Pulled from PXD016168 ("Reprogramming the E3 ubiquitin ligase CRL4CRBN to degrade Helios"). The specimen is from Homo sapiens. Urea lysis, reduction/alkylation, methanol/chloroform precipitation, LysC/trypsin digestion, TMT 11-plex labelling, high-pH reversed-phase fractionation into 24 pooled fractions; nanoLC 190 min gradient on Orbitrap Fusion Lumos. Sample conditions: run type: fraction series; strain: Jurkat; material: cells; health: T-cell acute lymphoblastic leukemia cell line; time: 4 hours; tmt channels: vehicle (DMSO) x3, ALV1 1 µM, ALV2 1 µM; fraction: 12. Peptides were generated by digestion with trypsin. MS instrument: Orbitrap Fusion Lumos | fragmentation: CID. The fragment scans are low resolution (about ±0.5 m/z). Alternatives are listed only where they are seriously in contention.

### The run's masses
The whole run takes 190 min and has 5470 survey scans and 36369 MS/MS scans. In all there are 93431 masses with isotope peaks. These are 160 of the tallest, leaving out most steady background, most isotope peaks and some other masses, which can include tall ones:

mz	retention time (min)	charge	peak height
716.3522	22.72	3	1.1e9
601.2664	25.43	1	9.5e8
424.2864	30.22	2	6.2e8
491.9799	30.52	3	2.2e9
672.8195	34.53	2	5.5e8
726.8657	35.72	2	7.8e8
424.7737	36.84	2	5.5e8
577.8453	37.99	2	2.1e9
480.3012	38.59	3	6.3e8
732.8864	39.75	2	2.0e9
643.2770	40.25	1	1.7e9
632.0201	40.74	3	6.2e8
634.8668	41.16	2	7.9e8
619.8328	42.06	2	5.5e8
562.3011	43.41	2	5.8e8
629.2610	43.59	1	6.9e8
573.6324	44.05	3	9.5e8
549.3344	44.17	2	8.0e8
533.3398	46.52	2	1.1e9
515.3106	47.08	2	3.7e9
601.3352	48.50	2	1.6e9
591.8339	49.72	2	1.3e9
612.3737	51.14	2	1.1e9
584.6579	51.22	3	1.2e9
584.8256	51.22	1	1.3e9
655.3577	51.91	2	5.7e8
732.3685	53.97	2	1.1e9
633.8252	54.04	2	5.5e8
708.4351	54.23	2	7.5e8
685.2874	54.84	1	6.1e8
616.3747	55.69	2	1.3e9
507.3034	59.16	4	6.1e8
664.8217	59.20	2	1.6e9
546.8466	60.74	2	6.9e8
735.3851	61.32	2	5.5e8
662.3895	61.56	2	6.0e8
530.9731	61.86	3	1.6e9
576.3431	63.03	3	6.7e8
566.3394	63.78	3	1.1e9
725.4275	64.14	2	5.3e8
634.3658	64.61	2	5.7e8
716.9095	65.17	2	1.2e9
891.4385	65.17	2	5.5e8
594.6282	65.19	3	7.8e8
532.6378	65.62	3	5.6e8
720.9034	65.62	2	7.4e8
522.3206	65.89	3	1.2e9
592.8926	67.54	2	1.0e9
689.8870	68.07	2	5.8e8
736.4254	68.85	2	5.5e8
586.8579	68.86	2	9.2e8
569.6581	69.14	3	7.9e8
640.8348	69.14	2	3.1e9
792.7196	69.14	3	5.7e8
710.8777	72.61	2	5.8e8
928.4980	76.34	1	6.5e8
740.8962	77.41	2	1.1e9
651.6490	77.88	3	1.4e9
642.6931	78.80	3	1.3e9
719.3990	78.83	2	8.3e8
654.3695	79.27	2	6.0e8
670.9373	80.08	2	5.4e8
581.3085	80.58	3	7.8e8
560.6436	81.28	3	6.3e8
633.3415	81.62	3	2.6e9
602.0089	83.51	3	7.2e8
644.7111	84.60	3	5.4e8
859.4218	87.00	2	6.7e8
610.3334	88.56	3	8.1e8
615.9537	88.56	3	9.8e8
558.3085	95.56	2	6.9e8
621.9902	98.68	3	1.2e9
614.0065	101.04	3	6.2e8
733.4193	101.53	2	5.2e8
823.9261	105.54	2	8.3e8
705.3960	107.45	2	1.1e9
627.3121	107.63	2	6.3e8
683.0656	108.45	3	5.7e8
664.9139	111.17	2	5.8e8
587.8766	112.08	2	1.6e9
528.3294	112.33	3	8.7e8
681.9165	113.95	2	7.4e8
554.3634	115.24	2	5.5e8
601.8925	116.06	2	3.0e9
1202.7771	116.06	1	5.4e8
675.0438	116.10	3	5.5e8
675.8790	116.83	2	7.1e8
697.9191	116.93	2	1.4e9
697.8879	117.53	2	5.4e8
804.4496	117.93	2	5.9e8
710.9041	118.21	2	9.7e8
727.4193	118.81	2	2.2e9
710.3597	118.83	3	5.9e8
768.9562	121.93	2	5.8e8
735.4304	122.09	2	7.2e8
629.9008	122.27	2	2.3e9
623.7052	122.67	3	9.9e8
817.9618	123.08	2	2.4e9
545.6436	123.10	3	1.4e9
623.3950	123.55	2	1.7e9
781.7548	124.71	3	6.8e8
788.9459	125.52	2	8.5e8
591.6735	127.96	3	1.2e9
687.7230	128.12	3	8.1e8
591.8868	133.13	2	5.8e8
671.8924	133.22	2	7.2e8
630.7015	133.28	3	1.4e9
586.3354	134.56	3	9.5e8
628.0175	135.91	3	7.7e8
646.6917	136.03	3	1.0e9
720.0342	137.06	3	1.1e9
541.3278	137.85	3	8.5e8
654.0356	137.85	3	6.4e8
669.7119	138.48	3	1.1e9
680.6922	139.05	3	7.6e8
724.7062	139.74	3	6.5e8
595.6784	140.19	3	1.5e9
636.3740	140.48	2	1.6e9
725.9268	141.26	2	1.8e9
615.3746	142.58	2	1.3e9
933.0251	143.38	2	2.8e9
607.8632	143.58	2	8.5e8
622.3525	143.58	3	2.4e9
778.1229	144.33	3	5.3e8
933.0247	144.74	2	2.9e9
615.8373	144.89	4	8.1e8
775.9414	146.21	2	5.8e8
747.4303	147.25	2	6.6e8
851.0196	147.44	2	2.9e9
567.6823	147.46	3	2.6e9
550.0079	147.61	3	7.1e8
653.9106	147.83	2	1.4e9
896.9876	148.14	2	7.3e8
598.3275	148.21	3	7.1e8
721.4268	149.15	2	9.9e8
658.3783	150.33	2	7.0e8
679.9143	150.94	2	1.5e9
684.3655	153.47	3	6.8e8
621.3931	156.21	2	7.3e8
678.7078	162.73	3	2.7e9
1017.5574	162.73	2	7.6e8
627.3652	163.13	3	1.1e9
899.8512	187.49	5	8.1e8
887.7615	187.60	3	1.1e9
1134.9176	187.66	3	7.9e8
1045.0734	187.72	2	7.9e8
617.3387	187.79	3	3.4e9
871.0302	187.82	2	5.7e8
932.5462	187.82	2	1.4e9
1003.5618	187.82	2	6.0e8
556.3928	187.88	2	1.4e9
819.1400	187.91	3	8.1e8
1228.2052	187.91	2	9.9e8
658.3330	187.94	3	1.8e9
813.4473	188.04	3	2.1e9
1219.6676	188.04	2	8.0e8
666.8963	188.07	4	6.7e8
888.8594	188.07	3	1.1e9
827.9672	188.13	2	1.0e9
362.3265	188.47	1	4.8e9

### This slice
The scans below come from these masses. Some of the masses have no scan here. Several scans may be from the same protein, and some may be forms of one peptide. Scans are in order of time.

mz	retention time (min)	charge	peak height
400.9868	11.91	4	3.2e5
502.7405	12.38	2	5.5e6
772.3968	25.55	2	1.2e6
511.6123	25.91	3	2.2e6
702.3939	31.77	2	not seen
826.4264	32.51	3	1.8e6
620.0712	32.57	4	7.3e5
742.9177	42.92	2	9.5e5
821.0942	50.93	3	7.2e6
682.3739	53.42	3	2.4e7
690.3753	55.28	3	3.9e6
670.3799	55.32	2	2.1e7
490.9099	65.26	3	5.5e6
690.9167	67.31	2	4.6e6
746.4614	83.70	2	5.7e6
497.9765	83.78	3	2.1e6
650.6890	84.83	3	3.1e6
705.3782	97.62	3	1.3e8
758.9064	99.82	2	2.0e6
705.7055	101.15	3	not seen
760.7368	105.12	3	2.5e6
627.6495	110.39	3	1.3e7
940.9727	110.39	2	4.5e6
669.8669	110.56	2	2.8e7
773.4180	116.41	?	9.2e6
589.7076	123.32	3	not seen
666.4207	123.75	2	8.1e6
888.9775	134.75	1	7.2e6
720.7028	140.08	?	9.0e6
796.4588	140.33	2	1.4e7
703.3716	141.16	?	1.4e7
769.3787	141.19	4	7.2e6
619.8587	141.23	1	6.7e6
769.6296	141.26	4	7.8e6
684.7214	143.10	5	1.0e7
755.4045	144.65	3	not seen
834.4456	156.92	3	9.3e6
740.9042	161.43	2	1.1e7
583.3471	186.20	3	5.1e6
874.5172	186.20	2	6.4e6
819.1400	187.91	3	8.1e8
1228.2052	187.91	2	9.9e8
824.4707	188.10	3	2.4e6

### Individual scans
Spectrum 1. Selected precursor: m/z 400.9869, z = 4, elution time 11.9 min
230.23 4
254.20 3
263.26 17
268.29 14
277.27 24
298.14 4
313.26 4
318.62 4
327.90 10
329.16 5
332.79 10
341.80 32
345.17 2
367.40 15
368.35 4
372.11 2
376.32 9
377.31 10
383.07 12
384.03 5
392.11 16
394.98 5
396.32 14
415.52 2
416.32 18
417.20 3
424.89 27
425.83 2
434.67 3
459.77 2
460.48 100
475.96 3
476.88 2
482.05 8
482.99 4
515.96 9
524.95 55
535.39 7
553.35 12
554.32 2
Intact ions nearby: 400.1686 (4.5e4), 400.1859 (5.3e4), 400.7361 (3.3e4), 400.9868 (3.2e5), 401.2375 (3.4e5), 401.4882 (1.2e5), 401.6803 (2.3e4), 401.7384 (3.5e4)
Peak labels: 277.27 -> b_3++; 332.79 -> b_4-H2O++; 341.80 -> b_4++; 367.40 -> y_2++; 376.32 -> y_1; 377.31 -> b_5++; 416.32 -> b_2; 417.20 -> b_2 iso1; 424.89 -> y_3++; 460.48 -> y_4++; 524.95 -> y_5++; 553.35 -> b_3; 554.32 -> b_3 iso1
Peptide: [+229.1629]-ADHEADK[+229.1629]K[+229.1629] (99%)

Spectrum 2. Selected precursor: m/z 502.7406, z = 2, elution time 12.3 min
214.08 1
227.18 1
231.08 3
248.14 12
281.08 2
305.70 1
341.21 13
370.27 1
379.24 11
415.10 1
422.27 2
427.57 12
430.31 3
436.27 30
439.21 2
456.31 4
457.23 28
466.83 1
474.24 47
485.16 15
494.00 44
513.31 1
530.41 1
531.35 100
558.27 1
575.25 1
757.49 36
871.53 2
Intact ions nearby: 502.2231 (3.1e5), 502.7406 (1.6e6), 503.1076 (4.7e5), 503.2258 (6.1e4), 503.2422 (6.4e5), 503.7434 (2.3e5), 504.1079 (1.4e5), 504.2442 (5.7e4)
Peak labels: 231.08 -> y_2-NH3; 248.14 -> y_2; 430.31 -> b_2; 456.31 -> y_4-H2O; 457.23 -> y_4-NH3; 474.24 -> y_4; 494.00 -> prec-H2O++; 513.31 -> b_3-H2O; 531.35 -> b_3; 757.49 -> b_5; 871.53 -> b_6
Peptide: [+229.1629]-EATPEND (98%)

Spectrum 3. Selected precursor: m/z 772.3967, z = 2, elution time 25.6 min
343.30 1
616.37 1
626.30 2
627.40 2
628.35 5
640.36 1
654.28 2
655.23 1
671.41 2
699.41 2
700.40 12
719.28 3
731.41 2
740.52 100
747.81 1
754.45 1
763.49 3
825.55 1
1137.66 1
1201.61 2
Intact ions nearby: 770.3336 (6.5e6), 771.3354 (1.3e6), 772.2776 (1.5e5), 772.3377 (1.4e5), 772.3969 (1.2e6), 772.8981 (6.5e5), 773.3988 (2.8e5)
Peak labels: 343.30 -> b_1; 719.28 -> b_4; 763.49 -> prec-H2O++; 1201.61 -> y_9
Peptide: [+229.1629]-ISC[+57.0215]ESM[+15.9949]GASK[+229.1629] (60%) or something else (40%)

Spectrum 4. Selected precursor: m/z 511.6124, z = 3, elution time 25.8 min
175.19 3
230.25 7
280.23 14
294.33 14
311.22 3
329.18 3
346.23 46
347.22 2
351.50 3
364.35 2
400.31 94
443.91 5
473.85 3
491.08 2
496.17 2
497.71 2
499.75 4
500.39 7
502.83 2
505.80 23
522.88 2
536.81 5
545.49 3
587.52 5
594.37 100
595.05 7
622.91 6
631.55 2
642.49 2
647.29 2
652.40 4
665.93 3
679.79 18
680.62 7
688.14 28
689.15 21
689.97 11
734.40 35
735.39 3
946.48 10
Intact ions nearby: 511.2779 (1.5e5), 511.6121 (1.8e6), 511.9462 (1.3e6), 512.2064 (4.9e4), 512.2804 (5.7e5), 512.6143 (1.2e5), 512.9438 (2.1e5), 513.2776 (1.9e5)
Peak labels: 175.19 -> y_1; 294.33 -> b_1++; 329.18 -> y_3-NH3; 346.23 -> y_3; 400.31 -> b_3++; 443.91 -> b_4++; 473.85 -> y_8++; 505.80 -> prec-H2O+++; 536.81 -> b_5++; 587.52 -> b_1; 594.37 -> b_6++; 622.91 -> b_7++; 647.29 -> y_5; 679.79 -> b_8++; 734.40 -> y_6; 735.39 -> y_6 iso1; 946.48 -> y_8
Peptide: [+229.1629]-K[+229.1629]PDSWDGNR (99%)

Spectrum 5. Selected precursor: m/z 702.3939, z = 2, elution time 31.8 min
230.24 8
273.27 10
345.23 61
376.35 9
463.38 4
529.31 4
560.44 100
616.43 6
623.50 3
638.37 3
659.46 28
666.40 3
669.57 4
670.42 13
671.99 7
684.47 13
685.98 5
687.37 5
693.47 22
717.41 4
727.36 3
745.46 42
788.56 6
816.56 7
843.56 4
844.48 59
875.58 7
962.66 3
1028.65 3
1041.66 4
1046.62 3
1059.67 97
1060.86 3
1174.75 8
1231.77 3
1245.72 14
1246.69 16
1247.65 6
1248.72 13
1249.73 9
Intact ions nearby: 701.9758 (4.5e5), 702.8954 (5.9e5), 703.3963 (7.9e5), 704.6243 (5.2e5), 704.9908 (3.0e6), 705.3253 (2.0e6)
Peak labels: 345.23 -> b_1; 376.35 -> y_1; 463.38 -> y_2; 529.31 -> b_3; 560.44 -> y_3; 616.43 -> b_4; 659.46 -> y_4; 693.47 -> prec-H2O++; 717.41 -> a_5; 727.36 -> b_5-H2O; 745.46 -> b_5; 788.56 -> y_5; 816.56 -> a_6; 844.48 -> b_6; 875.58 -> y_6; 962.66 -> y_7; 1028.65 -> b_8; 1041.66 -> y_8-H2O; 1059.67 -> y_8; 1060.86 -> y_8 iso1
Peptide: [+229.1629]-DPSSEVPSK[+229.1629] (99%)

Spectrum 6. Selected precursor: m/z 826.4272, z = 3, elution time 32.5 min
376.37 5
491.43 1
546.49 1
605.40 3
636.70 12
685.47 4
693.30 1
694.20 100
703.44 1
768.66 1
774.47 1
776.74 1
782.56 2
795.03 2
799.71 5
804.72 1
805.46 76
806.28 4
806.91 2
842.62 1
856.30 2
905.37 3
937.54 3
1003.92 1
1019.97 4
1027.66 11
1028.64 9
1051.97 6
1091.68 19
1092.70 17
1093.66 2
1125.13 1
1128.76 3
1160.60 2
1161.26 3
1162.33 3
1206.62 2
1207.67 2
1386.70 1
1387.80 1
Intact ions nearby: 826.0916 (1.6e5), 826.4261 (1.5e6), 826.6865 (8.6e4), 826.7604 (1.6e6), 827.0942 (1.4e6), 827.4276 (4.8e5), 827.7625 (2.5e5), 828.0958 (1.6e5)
Peak labels: 376.37 -> y_1; 491.43 -> y_2; 605.40 -> b_3; 636.70 -> b_7++; 694.20 -> b_8++; 806.91 -> b_10++; 1091.68 -> y_7; 1128.76 -> a_6; 1206.62 -> y_8; 1207.67 -> y_8 iso1
Peptide: [+229.1629]-NTC[+57.0215]PPK[+229.1629]DDPQVM[+15.9949]EDK[+229.1629] (99%)

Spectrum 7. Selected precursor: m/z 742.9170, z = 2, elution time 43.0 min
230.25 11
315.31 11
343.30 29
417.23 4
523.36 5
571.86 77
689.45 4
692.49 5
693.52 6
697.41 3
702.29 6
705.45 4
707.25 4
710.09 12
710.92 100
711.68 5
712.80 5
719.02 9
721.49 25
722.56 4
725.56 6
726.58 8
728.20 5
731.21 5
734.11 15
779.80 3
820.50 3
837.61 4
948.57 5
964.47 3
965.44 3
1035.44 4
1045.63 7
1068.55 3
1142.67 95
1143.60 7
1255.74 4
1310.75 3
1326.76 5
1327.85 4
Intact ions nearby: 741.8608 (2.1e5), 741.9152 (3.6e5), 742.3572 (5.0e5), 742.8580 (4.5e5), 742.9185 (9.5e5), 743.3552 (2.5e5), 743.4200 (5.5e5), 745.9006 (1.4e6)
Peak labels: 315.31 -> a_1; 343.30 -> b_1; 523.36 -> y_11++; 571.86 -> y_12++; 734.11 -> prec-H2O++; 820.50 -> y_8; 837.61 -> b_7; 948.57 -> y_10; 1045.63 -> y_11; 1142.67 -> y_12; 1143.60 -> y_12 iso1; 1310.75 -> b_12
Peptide: [+229.1629]-LPPGATAATATER (99%)

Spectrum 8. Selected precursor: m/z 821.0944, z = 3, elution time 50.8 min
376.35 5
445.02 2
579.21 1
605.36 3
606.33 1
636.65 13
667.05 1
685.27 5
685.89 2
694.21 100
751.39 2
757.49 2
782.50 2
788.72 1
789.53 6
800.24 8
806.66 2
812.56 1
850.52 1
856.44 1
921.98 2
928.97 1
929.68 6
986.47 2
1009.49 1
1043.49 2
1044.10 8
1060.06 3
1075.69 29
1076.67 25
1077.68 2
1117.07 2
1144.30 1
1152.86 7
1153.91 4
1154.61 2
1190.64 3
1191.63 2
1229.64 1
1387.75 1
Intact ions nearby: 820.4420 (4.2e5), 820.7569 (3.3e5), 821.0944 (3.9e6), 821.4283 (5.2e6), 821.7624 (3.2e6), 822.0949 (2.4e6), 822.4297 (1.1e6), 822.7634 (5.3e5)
Against scan 6, the neutral mass is about 16.00 Da lighter. Recurring here: scan 6's b_3, b_7++, b_8++ and y_1. Moved by the same mass: that scan's y_7 to 1075.69, y_8 to 1190.64.
Peak labels: 376.35 -> y_1; 605.36 -> b_3; 606.33 -> b_3 iso1; 636.65 -> b_7++; 694.21 -> b_8++; 751.39 -> y_4; 782.50 -> b_5-NH3; 850.52 -> y_5; 1075.69 -> y_7; 1076.67 -> y_7 iso1; 1190.64 -> y_8; 1191.63 -> y_8 iso1
Peptide: [+229.1629]-NTC[+57.0215]PPK[+229.1629]DDPQVMEDK[+229.1629] (99%)

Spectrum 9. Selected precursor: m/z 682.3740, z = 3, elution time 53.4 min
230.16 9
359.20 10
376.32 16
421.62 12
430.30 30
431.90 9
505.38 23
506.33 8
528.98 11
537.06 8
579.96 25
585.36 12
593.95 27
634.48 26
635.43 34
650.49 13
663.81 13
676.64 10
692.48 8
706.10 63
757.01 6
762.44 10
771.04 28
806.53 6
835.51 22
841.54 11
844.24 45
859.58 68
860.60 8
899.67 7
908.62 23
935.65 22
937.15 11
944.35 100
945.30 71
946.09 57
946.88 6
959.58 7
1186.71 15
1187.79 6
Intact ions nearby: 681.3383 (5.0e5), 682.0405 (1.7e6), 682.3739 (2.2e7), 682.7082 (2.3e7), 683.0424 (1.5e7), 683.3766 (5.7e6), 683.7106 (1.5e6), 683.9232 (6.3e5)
Peak labels: 359.20 -> b_1; 376.32 -> y_1; 430.30 -> y_5++; 431.90 -> b_5++; 505.38 -> y_2; 506.33 -> b_2; 593.95 -> b_9++; 634.48 -> y_3; 635.43 -> b_3; 676.64 -> prec-H2O+++; 692.48 -> b_4; 706.10 -> y_11++; 762.44 -> y_4; 841.54 -> y_5-H2O; 844.24 -> y_13++; 859.58 -> y_5; 860.60 -> y_5 iso1; 959.58 -> b_7-NH3; 1186.71 -> b_9; 1187.79 -> b_9 iso1
Peptide: [+229.1629]-EFEGR[+14.0157]GGPLPQEEK[+229.1629] (85%) or something else (15%)

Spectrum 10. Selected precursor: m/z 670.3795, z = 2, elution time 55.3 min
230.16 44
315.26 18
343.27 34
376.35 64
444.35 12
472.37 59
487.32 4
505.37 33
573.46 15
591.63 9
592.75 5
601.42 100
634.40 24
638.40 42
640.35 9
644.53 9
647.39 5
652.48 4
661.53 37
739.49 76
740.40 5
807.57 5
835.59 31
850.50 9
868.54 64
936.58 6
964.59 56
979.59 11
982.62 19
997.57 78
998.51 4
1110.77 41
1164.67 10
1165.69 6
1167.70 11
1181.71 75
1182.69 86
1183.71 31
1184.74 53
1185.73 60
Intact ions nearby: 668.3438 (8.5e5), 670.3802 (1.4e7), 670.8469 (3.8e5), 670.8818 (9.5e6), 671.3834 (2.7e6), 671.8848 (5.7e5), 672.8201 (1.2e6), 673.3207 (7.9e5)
Peak labels: 315.26 -> a_1; 343.27 -> b_1; 376.35 -> y_1; 444.35 -> a_2; 472.37 -> b_2; 487.32 -> y_2-H2O; 505.37 -> y_2; 573.46 -> a_3; 601.42 -> b_3; 644.53 -> a_4; 661.53 -> prec-H2O++; 739.49 -> y_4; 740.40 -> y_4 iso1; 807.57 -> a_5; 835.59 -> b_5; 850.50 -> y_5-H2O; 868.54 -> y_5; 936.58 -> a_6; 964.59 -> b_6; 979.59 -> y_6-H2O; 997.57 -> y_6; 998.51 -> y_6 iso1
Peptide: [+229.1629]-LEEAYEK[+229.1629] (65%) or [+229.1629]-IEEAYEK[+229.1629] (30%)
Mass alone cannot separate the I and L versions.

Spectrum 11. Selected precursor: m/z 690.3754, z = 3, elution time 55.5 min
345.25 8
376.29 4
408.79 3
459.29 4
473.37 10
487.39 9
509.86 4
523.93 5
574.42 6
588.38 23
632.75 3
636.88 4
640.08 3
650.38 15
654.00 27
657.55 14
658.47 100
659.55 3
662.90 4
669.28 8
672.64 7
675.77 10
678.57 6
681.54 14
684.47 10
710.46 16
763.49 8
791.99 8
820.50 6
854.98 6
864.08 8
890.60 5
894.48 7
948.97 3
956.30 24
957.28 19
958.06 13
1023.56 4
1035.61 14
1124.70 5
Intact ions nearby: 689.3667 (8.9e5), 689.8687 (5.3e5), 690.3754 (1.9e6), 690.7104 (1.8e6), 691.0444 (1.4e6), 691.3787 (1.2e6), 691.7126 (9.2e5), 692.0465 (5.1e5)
Peak labels: 408.79 -> b_3++; 473.37 -> b_4++; 487.39 -> y_5; 523.93 -> b_5++; 588.38 -> b_6++; 650.38 -> y_6; 654.00 -> b_7++; 684.47 -> prec-H2O+++; 710.46 -> b_8++; 763.49 -> y_7; 791.99 -> b_9++; 820.50 -> b_10++; 854.98 -> b_11-H2O++; 864.08 -> b_11++; 890.60 -> b_12-H2O++; 894.48 -> y_8; 1023.56 -> y_9; 1124.70 -> y_10
Peptide: [+229.1629]-K[+229.1629]QTETEMLYGSAPR (99%)

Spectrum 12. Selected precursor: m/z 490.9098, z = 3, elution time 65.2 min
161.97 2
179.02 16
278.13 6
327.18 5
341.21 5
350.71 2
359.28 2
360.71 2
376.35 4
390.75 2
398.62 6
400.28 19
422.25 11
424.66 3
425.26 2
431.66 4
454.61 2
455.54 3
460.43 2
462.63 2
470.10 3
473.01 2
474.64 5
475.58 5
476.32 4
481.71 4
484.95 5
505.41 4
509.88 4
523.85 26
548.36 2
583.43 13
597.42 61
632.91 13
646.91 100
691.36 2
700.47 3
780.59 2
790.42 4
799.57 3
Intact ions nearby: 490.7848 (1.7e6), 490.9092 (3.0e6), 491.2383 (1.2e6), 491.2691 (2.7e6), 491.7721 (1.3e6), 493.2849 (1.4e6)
Peak labels: 179.02 -> y_1; 278.13 -> y_2; 341.21 -> b_3++; 523.85 -> b_6++; 597.42 -> b_7++; 646.91 -> b_8++; 691.36 -> y_5; 780.59 -> b_4; 790.42 -> y_6
Peptide: [+229.1629]-QWHVEHFVC[+57.0215] (99%)

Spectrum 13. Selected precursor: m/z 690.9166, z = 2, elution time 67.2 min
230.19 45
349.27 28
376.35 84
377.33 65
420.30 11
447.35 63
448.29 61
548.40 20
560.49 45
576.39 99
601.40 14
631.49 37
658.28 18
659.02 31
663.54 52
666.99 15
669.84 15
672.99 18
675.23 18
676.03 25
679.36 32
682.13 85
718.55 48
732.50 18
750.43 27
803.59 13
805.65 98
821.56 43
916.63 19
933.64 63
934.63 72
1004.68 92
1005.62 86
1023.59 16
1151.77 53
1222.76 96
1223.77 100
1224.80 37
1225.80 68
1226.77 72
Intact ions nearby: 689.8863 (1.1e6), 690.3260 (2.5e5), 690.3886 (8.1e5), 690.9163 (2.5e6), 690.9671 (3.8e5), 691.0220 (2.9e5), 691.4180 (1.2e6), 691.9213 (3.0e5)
Peak labels: 349.27 -> a_1; 376.35 -> y_1; 420.30 -> a_2; 447.35 -> y_2; 548.40 -> a_3; 560.49 -> y_3; 576.39 -> b_3; 631.49 -> y_4; 663.54 -> b_4; 682.13 -> prec-H2O++; 718.55 -> y_5; 732.50 -> b_5-H2O; 750.43 -> b_5; 803.59 -> b_6-H2O; 805.65 -> y_6; 821.56 -> b_6; 916.63 -> b_7-H2O or y_7-NH3; 933.64 -> y_7; 934.63 -> b_7; 1004.68 -> y_8
Peptide: [+229.1629]-FAQSSALAK[+229.1629] (99%)

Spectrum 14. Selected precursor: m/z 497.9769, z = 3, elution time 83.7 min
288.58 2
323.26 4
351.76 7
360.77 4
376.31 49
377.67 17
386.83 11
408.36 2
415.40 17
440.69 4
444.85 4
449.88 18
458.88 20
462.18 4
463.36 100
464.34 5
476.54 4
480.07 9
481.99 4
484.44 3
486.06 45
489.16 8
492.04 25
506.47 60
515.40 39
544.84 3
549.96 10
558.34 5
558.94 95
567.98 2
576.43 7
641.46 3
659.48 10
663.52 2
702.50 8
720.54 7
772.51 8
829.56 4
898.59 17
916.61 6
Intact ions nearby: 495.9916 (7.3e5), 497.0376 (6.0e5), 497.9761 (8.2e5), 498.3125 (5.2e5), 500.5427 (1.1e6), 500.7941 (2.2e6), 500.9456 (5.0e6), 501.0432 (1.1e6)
Peak labels: 351.76 -> y_5-H2O++; 360.77 -> y_5++; 376.31 -> y_1; 386.83 -> b_5++; 408.36 -> y_6-H2O++; 415.40 -> b_6++; 449.88 -> b_7-H2O++; 458.88 -> b_7++ or y_7-H2O++; 463.36 -> y_2; 464.34 -> y_2 iso1; 492.04 -> prec-H2O+++; 506.47 -> b_8-H2O++; 515.40 -> b_8++; 549.96 -> b_9-H2O++; 558.34 -> b_3; 558.94 -> b_9++; 576.43 -> y_3; 641.46 -> b_4-H2O; 659.48 -> b_4; 663.52 -> y_4; 702.50 -> y_5-H2O; 720.54 -> y_5; 772.51 -> b_5; 829.56 -> b_6; 898.59 -> b_7-H2O; 916.61 -> b_7
Peptide: [+229.1629]-TVQTLGSLSK[+229.1629] (99%)

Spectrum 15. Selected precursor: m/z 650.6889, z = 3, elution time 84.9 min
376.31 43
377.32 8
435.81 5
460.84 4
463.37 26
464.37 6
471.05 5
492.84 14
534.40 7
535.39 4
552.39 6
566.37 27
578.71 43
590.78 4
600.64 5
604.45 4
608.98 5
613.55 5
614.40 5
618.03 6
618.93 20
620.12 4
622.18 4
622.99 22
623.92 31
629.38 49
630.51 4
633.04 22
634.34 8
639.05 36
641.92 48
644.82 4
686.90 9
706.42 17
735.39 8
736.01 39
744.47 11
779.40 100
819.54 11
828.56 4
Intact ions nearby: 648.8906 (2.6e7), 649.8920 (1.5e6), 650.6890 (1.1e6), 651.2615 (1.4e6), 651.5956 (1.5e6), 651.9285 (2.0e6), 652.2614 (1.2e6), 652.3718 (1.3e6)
Peak labels: 376.31 -> y_1; 435.81 -> b_6++; 463.37 -> y_2; 464.37 -> y_2 iso1; 492.84 -> b_7++; 566.37 -> b_8++; 622.99 -> b_9++; 686.90 -> b_10++; 706.42 -> y_4; 735.39 -> b_11-H2O++; 744.47 -> b_11++; 819.54 -> y_5
Peptide: [+229.1629]-M[+15.9949]VLSGHNFLQDSK[+229.1629] (99%)

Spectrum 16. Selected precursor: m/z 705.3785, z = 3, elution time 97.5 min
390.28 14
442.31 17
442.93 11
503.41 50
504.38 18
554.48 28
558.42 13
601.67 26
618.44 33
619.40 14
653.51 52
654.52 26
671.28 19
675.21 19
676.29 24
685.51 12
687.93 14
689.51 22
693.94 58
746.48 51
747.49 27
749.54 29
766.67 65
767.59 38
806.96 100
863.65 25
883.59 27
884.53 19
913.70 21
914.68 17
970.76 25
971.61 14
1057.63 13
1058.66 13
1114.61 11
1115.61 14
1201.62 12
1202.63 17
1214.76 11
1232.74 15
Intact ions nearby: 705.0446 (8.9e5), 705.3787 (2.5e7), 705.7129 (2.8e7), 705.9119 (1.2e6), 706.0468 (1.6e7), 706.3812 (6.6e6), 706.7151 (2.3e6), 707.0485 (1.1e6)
Peak labels: 390.28 -> y_3; 442.31 -> y_7++; 503.41 -> y_4; 504.38 -> y_4 iso1; 554.48 -> b_3; 601.67 -> y_11++; 618.44 -> y_5; 619.40 -> y_5 iso1; 653.51 -> b_4; 654.52 -> b_4 iso1; 675.21 -> y_12++; 746.48 -> y_6; 747.49 -> y_6 iso1; 766.67 -> b_5; 767.59 -> b_5 iso1; 883.59 -> y_7; 884.53 -> y_7 iso1; 913.70 -> b_6; 970.76 -> b_16++; 1057.63 -> y_9; 1114.61 -> y_10; 1201.62 -> y_11; 1214.76 -> b_10-NH3
Peptide: [+229.1629]-PNIVLFSGSSHQDLSQR (99%)

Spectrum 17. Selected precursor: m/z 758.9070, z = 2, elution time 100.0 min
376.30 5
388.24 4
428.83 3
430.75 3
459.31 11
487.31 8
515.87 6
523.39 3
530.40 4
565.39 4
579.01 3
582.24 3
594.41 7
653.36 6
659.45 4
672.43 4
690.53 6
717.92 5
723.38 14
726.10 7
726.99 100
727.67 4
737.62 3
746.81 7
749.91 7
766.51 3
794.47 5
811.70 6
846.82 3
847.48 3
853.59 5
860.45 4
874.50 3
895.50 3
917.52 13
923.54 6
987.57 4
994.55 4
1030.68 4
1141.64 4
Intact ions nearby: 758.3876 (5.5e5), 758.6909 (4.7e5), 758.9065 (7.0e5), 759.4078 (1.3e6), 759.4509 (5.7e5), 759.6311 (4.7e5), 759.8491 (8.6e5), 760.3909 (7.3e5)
Peak labels: 430.75 -> y_7++; 459.31 -> b_2; 530.40 -> a_3; 594.41 -> y_5; 723.38 -> y_6; 749.91 -> prec-H2O++; 766.51 -> a_5; 794.47 -> b_5; 860.45 -> y_7; 923.54 -> b_6
Peptide: [+229.1629]-TQVVHESFQGR (65%) or something else (35%)

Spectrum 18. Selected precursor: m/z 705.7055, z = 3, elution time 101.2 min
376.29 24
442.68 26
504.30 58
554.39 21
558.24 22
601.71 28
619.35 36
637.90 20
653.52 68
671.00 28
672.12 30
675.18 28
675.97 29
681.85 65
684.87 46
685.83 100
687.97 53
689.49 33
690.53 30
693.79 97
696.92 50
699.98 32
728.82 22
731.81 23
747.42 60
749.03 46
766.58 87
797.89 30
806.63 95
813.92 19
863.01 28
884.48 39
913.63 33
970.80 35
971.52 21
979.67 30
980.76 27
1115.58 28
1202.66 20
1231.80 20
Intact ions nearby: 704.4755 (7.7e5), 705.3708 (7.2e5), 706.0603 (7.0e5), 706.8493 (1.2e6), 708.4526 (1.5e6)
Compared with scan 16, the neutral mass is about 0.98 Da heavier. Recurring here: scan 16's b_3, b_4, b_5, b_6, b_16++, y_7++, y_11++ and y_12++.
Peak labels: 442.68 -> y_7++; 504.30 -> y_4; 554.39 -> b_3; 558.24 -> y_10++; 601.71 -> y_11++; 619.35 -> y_5; 653.52 -> b_4; 675.18 -> y_12++; 684.87 -> b_11++; 699.98 -> prec-H2O+++; 731.81 -> y_13++; 747.42 -> y_6; 749.03 -> b_12++; 766.58 -> b_5; 806.63 -> b_13++; 863.01 -> b_14++; 884.48 -> y_7; 913.63 -> b_6; 970.80 -> b_16++; 971.52 -> y_8; 1115.58 -> y_10; 1202.66 -> y_11; 1231.80 -> b_10
Peptide: [+229.1629]-PNIVLFSGSSHQDLSQ[+0.9840]R (95%)

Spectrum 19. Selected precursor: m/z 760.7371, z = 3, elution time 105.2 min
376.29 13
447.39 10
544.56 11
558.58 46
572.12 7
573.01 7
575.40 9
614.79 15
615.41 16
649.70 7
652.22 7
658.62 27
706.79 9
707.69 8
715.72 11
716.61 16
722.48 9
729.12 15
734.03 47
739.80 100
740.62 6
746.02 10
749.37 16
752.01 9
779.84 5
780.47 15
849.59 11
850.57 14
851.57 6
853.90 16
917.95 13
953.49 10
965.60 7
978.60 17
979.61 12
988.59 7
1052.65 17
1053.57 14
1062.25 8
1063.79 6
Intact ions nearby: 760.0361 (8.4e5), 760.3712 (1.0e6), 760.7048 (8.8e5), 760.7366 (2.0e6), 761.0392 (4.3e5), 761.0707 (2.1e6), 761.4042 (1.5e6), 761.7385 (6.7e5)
Peak labels: 376.29 -> y_1; 447.39 -> y_2; 558.58 -> b_7++; 575.40 -> y_3; 614.79 -> b_8++; 652.22 -> y_9++; 658.62 -> b_9++; 715.72 -> b_10++; 716.61 -> y_10++; 722.48 -> y_4; 779.84 -> b_11++; 849.59 -> b_5; 853.90 -> b_12++; 917.95 -> b_13++; 965.60 -> y_6; 978.60 -> b_6; 979.61 -> b_6 iso1; 1052.65 -> y_7; 1053.57 -> y_7 iso1
Peptide: [+229.1629]-LYTLEEHLSNEM[+15.9949]QAK[+229.1629] (99%)

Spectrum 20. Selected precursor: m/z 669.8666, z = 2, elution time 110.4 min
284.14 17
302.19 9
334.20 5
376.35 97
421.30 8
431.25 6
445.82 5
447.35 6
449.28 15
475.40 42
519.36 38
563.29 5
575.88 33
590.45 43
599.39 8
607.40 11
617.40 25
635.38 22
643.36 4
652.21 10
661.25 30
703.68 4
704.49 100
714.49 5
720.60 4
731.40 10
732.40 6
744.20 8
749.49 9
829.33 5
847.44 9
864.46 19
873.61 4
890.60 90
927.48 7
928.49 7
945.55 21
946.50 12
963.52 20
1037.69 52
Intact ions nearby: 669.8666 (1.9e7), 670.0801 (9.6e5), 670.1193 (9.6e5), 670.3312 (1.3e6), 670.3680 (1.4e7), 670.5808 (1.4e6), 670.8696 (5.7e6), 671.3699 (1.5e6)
Peak labels: 284.14 -> b_3-H2O; 302.19 -> b_3; 376.35 -> y_1; 421.30 -> a_4; 431.25 -> b_4-H2O; 445.82 -> y_5++; 449.28 -> b_4; 475.40 -> y_2; 519.36 -> y_6++; 575.88 -> y_7++; 590.45 -> y_3; 607.40 -> a_5; 617.40 -> b_5-H2O; 635.38 -> b_5; 661.25 -> prec-H2O++; 704.49 -> y_4; 731.40 -> b_6-H2O; 749.49 -> b_6; 847.44 -> b_7-NH3; 864.46 -> b_7; 873.61 -> y_5-NH3; 890.60 -> y_5; 945.55 -> b_8-H2O; 963.52 -> b_8; 1037.69 -> y_6
Peptide: TSIFWNDVK[+229.1629] (99%)

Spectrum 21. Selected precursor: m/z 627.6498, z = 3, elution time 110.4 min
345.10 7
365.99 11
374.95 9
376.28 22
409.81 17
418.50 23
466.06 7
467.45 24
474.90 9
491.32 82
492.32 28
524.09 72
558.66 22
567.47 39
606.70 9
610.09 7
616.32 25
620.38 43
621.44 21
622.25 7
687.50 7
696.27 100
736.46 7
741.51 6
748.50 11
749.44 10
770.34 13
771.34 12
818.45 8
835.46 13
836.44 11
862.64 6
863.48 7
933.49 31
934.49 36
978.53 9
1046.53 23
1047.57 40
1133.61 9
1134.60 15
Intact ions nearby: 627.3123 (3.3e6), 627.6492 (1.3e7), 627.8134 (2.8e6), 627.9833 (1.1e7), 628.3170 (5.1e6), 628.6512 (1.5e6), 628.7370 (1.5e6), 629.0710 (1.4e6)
Peak labels: 345.10 -> b_1; 374.95 -> y_4++; 376.28 -> y_1; 418.50 -> y_5++; 467.45 -> b_5++; 474.90 -> y_6++; 491.32 -> y_2; 492.32 -> y_2 iso1; 524.09 -> b_6++; 567.47 -> b_7++; 620.38 -> y_3; 621.44 -> y_3 iso1; 696.27 -> b_9++; 748.50 -> y_4; 770.34 -> b_4; 818.45 -> y_5-NH3; 835.46 -> y_5; 933.49 -> b_5; 1046.53 -> b_6; 1133.61 -> b_7
Peptide: [+229.1629]-DDFYYLSQEDK[+229.1629] (99%)

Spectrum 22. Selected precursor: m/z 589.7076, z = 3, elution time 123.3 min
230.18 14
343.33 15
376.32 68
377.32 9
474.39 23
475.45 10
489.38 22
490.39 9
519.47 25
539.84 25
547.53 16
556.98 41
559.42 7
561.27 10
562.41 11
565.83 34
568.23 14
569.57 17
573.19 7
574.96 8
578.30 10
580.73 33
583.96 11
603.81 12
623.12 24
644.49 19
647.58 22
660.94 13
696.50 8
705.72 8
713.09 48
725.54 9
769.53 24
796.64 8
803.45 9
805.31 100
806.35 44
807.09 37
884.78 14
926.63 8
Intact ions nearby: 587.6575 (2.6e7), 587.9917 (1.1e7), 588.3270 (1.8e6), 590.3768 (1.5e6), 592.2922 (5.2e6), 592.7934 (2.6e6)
Peak labels: 343.33 -> b_1; 376.32 -> y_1; 377.32 -> y_1 iso1; 474.39 -> b_2; 475.45 -> b_2 iso1; 489.38 -> y_2; 490.39 -> y_2 iso1; 559.42 -> a_3; 562.41 -> y_8++; 583.96 -> prec-H2O+++; 644.49 -> b_4; 647.58 -> y_10++; 696.50 -> b_11++; 713.09 -> y_11++; 725.54 -> y_4-NH3; 926.63 -> b_7
Peptide: [+229.1629]-LMLGPANVRPLK[+229.1629] (99%)

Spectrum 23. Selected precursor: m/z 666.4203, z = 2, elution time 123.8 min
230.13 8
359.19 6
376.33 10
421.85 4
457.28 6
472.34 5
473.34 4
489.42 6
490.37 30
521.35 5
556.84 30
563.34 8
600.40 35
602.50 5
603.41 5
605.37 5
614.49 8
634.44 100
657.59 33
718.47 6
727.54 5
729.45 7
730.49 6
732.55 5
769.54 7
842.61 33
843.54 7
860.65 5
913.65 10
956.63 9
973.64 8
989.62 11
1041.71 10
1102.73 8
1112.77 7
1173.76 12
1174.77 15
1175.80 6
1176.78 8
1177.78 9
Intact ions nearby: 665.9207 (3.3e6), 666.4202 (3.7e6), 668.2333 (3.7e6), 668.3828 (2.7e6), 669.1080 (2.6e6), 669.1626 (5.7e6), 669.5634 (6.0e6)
Peak labels: 376.33 -> y_1; 472.34 -> y_2-H2O; 490.37 -> y_2; 605.37 -> y_3; 614.49 -> b_4; 657.59 -> prec-H2O++; 718.47 -> y_4; 727.54 -> b_5; 842.61 -> b_6; 843.54 -> b_6 iso1; 956.63 -> b_7; 989.62 -> y_7
Peptide: [+229.1629]-ISALLDNK[+229.1629] (99%)

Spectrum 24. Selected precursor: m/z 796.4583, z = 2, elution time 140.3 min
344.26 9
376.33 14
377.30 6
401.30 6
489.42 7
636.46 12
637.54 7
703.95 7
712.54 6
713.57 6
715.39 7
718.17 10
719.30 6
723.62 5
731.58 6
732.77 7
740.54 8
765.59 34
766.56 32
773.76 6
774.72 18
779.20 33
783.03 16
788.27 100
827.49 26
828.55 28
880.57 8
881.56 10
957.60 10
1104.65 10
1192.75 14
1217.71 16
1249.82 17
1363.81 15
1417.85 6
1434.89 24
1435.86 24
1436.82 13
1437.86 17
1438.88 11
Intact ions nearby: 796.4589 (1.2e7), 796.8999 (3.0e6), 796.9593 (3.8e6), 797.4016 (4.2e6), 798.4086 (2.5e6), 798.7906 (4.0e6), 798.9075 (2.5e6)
Peak labels: 344.26 -> b_1; 376.33 -> y_1; 401.30 -> b_2; 489.42 -> y_2; 636.46 -> y_3; 712.54 -> b_5; 765.59 -> y_4; 827.49 -> b_6; 880.57 -> y_5
Peptide: [+229.1629]-NGPTLDEFLK[+229.1629] (99%)

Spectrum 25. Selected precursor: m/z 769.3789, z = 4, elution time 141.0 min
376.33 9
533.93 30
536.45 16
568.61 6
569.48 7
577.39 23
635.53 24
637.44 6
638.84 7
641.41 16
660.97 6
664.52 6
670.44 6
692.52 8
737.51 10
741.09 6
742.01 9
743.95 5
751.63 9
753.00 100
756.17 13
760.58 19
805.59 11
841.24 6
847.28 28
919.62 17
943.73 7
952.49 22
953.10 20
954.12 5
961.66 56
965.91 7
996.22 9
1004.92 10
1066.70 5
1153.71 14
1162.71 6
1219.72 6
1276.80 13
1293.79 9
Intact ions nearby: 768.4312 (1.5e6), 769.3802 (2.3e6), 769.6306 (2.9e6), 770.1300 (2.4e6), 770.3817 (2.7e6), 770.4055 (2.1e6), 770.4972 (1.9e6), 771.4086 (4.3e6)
Peak labels: 376.33 -> y_1 or y_4++; 533.93 -> b_7++; 536.45 -> y_2; 577.39 -> b_8++; 635.53 -> b_3; 637.44 -> y_3; 641.41 -> y_16+++; 670.44 -> y_17+++; 692.52 -> b_4; 751.63 -> y_4 or y_19-H2O+++; 805.59 -> b_5; 919.62 -> b_6; 961.66 -> y_16++; 1004.92 -> b_16++ or y_17++; 1066.70 -> b_7; 1153.71 -> b_8; 1162.71 -> b_20++; 1219.72 -> b_21++
Peptide: [+229.1629]-EIYGINFSPN[+0.9840]GYHIATGSGDNTC[+57.0215]K[+229.1629] (75%) or something else (25%)

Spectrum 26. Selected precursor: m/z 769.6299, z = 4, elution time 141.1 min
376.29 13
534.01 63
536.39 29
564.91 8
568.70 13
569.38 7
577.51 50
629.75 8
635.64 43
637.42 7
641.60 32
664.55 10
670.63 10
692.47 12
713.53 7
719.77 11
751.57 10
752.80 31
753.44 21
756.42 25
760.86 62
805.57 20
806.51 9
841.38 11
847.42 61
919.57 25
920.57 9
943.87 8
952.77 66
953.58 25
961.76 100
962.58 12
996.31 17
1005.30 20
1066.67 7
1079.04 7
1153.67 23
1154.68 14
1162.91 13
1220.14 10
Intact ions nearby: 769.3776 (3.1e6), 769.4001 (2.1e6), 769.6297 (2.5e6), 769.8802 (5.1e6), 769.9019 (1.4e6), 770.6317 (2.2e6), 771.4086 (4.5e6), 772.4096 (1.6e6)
Peak labels: 376.29 -> y_1 or y_4++; 534.01 -> b_7++; 536.39 -> y_2; 577.51 -> b_8++; 637.42 -> y_3; 641.60 -> y_16+++; 670.63 -> y_17+++; 692.47 -> b_4; 719.77 -> y_18+++; 805.57 -> b_5; 806.51 -> b_5 iso1; 919.57 -> b_6; 920.57 -> b_6 iso1; 961.76 -> y_16++; 1005.30 -> y_17++; 1066.67 -> b_7; 1153.67 -> b_8; 1154.68 -> b_8 iso1; 1162.91 -> b_20++
Peptide: [+229.1629]-EIYGINFSPN[+0.9840]GYHIATGSGDNTC[+57.0215]K[+229.1629] picked at isotope +1 (60%) or [+229.1629]-EIYGINFSPNGYHIATGSGDN[+0.9840]TC[+57.0215]K[+229.1629] picked at isotope +1 (25%)

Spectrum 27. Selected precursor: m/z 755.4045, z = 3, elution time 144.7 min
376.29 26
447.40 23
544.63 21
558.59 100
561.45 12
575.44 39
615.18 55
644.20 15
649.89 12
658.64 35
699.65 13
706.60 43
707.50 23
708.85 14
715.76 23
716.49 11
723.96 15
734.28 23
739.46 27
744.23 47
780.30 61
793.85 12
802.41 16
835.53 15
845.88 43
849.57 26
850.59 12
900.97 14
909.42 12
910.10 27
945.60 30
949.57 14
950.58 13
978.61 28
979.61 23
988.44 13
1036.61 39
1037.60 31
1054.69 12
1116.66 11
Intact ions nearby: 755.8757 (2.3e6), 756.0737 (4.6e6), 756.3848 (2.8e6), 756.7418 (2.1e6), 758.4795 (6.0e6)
Against scan 19, the neutral mass is about 16.00 Da lighter. Recurring here: scan 19's b_7++, b_8++, b_9++, b_10++, b_11++, y_1, y_2 and y_3. Shifted by that mass, divided by the ion's charge: scan 19's b_12++ to 845.88, y_6 to 949.57, y_7 to 1036.61, y_9++ to 644.20, y_10++ to 708.85.
Peak labels: 376.29 -> y_1; 447.40 -> y_2; 558.59 -> b_7++; 575.44 -> y_3; 615.18 -> b_8++; 644.20 -> y_9++; 658.64 -> b_9++; 706.60 -> y_4 or b_10-H2O++; 708.85 -> y_10++; 715.76 -> b_10++; 780.30 -> b_11++; 835.53 -> y_5; 845.88 -> b_12++; 849.57 -> b_5; 850.59 -> b_5 iso1; 909.42 -> b_13++; 949.57 -> y_6; 978.61 -> b_6; 1036.61 -> y_7; 1037.60 -> y_7 iso1
Peptide: [+229.1629]-LYTLEEHLSNEMQAK[+229.1629] (99%)

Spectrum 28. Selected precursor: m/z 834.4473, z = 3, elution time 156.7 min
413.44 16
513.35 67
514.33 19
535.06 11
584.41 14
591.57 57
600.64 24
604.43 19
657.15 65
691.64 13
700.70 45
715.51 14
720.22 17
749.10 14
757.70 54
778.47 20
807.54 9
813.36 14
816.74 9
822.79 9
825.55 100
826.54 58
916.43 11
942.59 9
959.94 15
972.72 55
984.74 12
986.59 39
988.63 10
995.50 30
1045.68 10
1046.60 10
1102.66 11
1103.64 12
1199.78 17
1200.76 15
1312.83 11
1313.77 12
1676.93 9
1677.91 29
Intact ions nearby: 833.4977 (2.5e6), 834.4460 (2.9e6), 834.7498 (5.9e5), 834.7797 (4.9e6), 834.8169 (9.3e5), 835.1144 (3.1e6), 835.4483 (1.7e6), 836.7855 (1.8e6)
Peak labels: 413.44 -> y_8++; 513.35 -> y_4; 514.33 -> y_4 iso1; 584.41 -> y_5; 600.64 -> b_9++; 657.15 -> b_10++; 691.64 -> b_11-H2O++; 700.70 -> b_11++; 715.51 -> b_4; 720.22 -> b_12-H2O++; 757.70 -> b_13++; 807.54 -> y_8-H2O; 825.55 -> y_8; 826.54 -> y_8 iso1; 916.43 -> b_16++; 942.59 -> b_6; 959.94 -> b_17++; 988.63 -> y_9; 995.50 -> b_18++; 1045.68 -> y_10; 1102.66 -> y_11; 1199.78 -> b_9; 1200.76 -> b_9 iso1; 1312.83 -> b_10; 1676.93 -> b_14
Peptide: [+229.1629]-ENLELNGSILSGGYPGSAPLQR (90%)

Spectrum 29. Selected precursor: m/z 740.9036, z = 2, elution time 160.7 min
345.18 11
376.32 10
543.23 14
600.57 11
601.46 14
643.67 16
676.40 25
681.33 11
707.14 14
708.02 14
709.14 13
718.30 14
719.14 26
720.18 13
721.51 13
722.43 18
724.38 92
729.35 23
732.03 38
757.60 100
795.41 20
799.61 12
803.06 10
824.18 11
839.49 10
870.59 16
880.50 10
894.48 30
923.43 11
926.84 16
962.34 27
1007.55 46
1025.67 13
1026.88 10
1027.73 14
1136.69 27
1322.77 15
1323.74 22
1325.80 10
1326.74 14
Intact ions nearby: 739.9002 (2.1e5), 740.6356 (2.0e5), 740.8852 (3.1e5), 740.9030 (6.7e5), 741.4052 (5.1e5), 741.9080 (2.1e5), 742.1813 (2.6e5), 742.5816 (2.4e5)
Peak labels: 345.18 -> b_1; 724.38 -> b_4; 732.03 -> prec-H2O++; 757.60 -> y_6; 795.41 -> b_5; 894.48 -> b_6; 1007.55 -> b_7; 1136.69 -> y_9
Peptide: [+229.1629]-DTYDAVLWLR (99%)

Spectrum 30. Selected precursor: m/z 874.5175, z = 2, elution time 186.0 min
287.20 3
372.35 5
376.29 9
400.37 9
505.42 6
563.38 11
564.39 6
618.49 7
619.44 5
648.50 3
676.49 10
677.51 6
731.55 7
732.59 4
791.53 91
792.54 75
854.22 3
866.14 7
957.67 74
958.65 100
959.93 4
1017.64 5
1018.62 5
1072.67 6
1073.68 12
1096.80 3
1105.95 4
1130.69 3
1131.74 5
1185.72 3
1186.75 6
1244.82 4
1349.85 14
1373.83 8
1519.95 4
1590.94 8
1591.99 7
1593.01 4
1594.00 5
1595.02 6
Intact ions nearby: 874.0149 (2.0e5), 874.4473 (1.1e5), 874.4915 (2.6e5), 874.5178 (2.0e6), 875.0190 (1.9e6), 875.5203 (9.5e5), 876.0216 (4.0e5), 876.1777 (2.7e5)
Peak labels: 287.20 -> b_1; 372.35 -> a_2; 376.29 -> y_1; 400.37 -> b_2; 505.42 -> y_2; 563.38 -> b_3; 618.49 -> y_3; 648.50 -> a_4; 676.49 -> b_4; 731.55 -> y_4; 732.59 -> y_4 iso1; 791.53 -> b_5; 957.67 -> y_6; 1017.64 -> b_7; 1072.67 -> y_7; 1130.69 -> b_8; 1185.72 -> y_8
Peptide: [+229.1629]-GIYIDPEILEK[+229.1629] (99%)

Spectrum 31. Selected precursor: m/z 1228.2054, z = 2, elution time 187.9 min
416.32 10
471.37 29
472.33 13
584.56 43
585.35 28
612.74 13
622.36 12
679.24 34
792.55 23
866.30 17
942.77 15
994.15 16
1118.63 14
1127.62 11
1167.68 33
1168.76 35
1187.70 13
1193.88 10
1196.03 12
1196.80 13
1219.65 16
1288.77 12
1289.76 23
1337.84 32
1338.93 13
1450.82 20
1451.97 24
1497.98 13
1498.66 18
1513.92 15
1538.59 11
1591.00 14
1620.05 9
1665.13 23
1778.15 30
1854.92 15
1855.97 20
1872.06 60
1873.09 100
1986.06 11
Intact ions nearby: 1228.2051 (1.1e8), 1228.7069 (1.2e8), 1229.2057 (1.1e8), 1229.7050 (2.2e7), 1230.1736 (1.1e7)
Peak labels: 471.37 -> b_3; 584.56 -> b_4; 622.36 -> y_3; 679.24 -> y_4; 792.55 -> y_5; 866.30 -> b_7; 1118.63 -> y_8; 1167.68 -> b_10; 1196.80 -> a_11; 1288.77 -> y_10; 1337.84 -> b_12; 1338.93 -> b_12 iso1; 1450.82 -> b_13; 1854.92 -> y_16-NH3; 1855.97 -> y_16-NH3 iso1; 1872.06 -> y_16
Peptide: [+229.1629]-GIALPANTAEGLLNVIGMDK[+229.1629] (90%)

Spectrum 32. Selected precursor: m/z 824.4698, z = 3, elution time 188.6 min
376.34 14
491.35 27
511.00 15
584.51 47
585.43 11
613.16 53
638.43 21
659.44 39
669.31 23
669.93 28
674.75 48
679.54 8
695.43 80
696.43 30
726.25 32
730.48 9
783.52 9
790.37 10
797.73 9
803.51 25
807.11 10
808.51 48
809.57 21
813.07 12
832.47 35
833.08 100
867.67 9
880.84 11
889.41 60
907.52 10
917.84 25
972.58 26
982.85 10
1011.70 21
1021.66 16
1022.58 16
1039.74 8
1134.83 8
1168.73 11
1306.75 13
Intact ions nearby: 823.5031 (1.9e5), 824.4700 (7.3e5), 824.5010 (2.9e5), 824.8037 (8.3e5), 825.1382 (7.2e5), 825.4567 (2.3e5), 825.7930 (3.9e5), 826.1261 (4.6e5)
Relative to scan 31, the neutral mass is about 15.99 Da heavier. Moved by the same mass: scan 31's y_3 to 638.43, y_4 to 695.43, y_5 to 808.51, y_8 to 1134.83.
Peak labels: 376.34 -> y_1; 491.35 -> y_2; 584.51 -> b_10++ or b_4; 613.16 -> b_11++; 638.43 -> y_3; 669.31 -> b_12++; 695.43 -> y_4; 696.43 -> y_4 iso1; 726.25 -> b_13++; 803.51 -> y_13++; 808.51 -> y_5; 809.57 -> y_5 iso1; 832.47 -> b_15++; 889.41 -> b_16++; 907.52 -> y_6; 917.84 -> b_17++; 1021.66 -> y_7; 1039.74 -> b_19-H2O++; 1134.83 -> y_8
Peptide: [+229.1629]-GIALPANTAEGLLNVIGM[+15.9949]DK[+229.1629] (99%)

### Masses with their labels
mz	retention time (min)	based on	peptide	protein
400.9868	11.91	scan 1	[+229.1629]-ADHEADK[+229.1629]K[+229.1629]	ROCK2
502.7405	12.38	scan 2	[+229.1629]-EATPEND	PAIP1 (or a close relative)
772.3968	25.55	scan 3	[+229.1629]-ISC[+57.0215]ESM[+15.9949]GASK[+229.1629] (uncertain)	TWSG1, if the peptide is right
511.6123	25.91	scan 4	[+229.1629]-K[+229.1629]PDSWDGNR	WDR33
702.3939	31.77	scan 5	[+229.1629]-DPSSEVPSK[+229.1629]	SMC5
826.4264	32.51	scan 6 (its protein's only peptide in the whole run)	[+229.1629]-NTC[+57.0215]PPK[+229.1629]DDPQVM[+15.9949]EDK[+229.1629]	PRR3 (rests on one peptide)
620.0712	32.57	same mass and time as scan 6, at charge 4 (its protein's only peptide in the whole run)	[+229.1629]-NTC[+57.0215]PPK[+229.1629]DDPQVM[+15.9949]EDK[+229.1629]	PRR3 (rests on one peptide)
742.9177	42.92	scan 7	[+229.1629]-LPPGATAATATER	ZNF771
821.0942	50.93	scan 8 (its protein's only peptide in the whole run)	[+229.1629]-NTC[+57.0215]PPK[+229.1629]DDPQVMEDK[+229.1629]	PRR3 (rests on one peptide)
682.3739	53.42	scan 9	[+229.1629]-EFEGR[+14.0157]GGPLPQEEK[+229.1629]	WDR33
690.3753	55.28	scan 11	[+229.1629]-K[+229.1629]QTETEMLYGSAPR	PRC1
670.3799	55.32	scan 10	[+229.1629]-LEEAYEK[+229.1629] (I or L uncertain)	PAIP1 (or a close relative)
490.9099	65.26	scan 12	[+229.1629]-QWHVEHFVC[+57.0215]	LIMS1 (or a close relative)
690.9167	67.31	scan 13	[+229.1629]-FAQSSALAK[+229.1629]	ZNF771
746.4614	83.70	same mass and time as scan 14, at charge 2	[+229.1629]-TVQTLGSLSK[+229.1629]	RASA3
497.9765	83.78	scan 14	[+229.1629]-TVQTLGSLSK[+229.1629]	RASA3
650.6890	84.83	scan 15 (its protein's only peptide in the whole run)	[+229.1629]-M[+15.9949]VLSGHNFLQDSK[+229.1629]	NFATC1 (rests on one peptide)
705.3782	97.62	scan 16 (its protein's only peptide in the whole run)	[+229.1629]-PNIVLFSGSSHQDLSQR	PRPS2 (rests on one peptide)
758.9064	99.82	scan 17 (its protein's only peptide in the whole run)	[+229.1629]-TQVVHESFQGR (uncertain)	MAG, if the peptide is right (rests on one peptide)
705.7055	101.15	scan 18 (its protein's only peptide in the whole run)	[+229.1629]-PNIVLFSGSSHQDLSQ[+0.9840]R	PRPS2 (rests on one peptide)
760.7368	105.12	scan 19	[+229.1629]-LYTLEEHLSNEM[+15.9949]QAK[+229.1629]	ROCK2
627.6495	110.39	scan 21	[+229.1629]-DDFYYLSQEDK[+229.1629]	VEZT
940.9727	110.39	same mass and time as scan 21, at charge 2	[+229.1629]-DDFYYLSQEDK[+229.1629]	VEZT
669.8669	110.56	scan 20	TSIFWNDVK[+229.1629]	EIF3B
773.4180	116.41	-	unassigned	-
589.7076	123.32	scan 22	[+229.1629]-LMLGPANVRPLK[+229.1629]	CENPI
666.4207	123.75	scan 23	[+229.1629]-ISALLDNK[+229.1629]	PPP1R12B
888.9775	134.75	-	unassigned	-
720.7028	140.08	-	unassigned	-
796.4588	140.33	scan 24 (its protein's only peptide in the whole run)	[+229.1629]-NGPTLDEFLK[+229.1629]	KHNYN (rests on one peptide)
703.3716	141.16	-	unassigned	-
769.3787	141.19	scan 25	[+229.1629]-EIYGINFSPN[+0.9840]GYHIATGSGDNTC[+57.0215]K[+229.1629] (uncertain)	PRPF4, if the peptide is right
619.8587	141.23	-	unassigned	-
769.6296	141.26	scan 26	[+229.1629]-EIYGINFSPN[+0.9840]GYHIATGSGDNTC[+57.0215]K[+229.1629] picked at isotope +1 (uncertain)	PRPF4
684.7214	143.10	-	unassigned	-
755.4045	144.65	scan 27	[+229.1629]-LYTLEEHLSNEMQAK[+229.1629]	ROCK2
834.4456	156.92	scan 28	[+229.1629]-ENLELNGSILSGGYPGSAPLQR	PRC1
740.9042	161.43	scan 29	[+229.1629]-DTYDAVLWLR	SMC5
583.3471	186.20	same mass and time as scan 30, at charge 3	[+229.1629]-GIYIDPEILEK[+229.1629]	CENPI
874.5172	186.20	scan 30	[+229.1629]-GIYIDPEILEK[+229.1629]	CENPI
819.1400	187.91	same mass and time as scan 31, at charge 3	[+229.1629]-GIALPANTAEGLLNVIGMDK[+229.1629]	ADA
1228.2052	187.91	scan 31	[+229.1629]-GIALPANTAEGLLNVIGMDK[+229.1629]	ADA
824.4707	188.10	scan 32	[+229.1629]-GIALPANTAEGLLNVIGM[+15.9949]DK[+229.1629]	ADA

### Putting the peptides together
- Scans 1, 19 and 27: 2 peptides of Rho-associated protein kinase 2 (ROCK2, O75116). These scans cover residues 449-463 and 519-526 of its 1388 residues.
- Scans 2 and 10: 2 peptides of Polyadenylate-binding protein-interacting protein 1 (PAIP1, Q9H074). These scans cover residues 388-394 and 462-468 of its 479 residues. Each could also come from a close relative.
- Scans 4 and 9: 2 peptides of pre-mRNA 3' end processing protein WDR33 (WDR33, Q9C0J8). These scans cover residues 1031-1044 and 1178-1186 of its 1336 residues.
- Scans 5 and 29: 2 peptides of Structural maintenance of chromosomes protein 5 (SMC5, Q8IY18). These scans cover residues 23-31 and 462-471 of its 1101 residues.
- Scans 7 and 13: 2 peptides of Zinc finger protein 771 (ZNF771, Q7L3S4). These scans cover residues 212-220 and 298-310 of its 317 residues.
- Scans 11 and 28: 2 peptides of Protein regulator of cytokinesis 1 (PRC1, O43663). These scans cover residues 456-469 and 547-568 of its 620 residues.
- Scans 22 and 30: 2 peptides of Centromere protein I (CENPI, Q92674). These scans cover residues 290-301 and 660-670 of its 756 residues.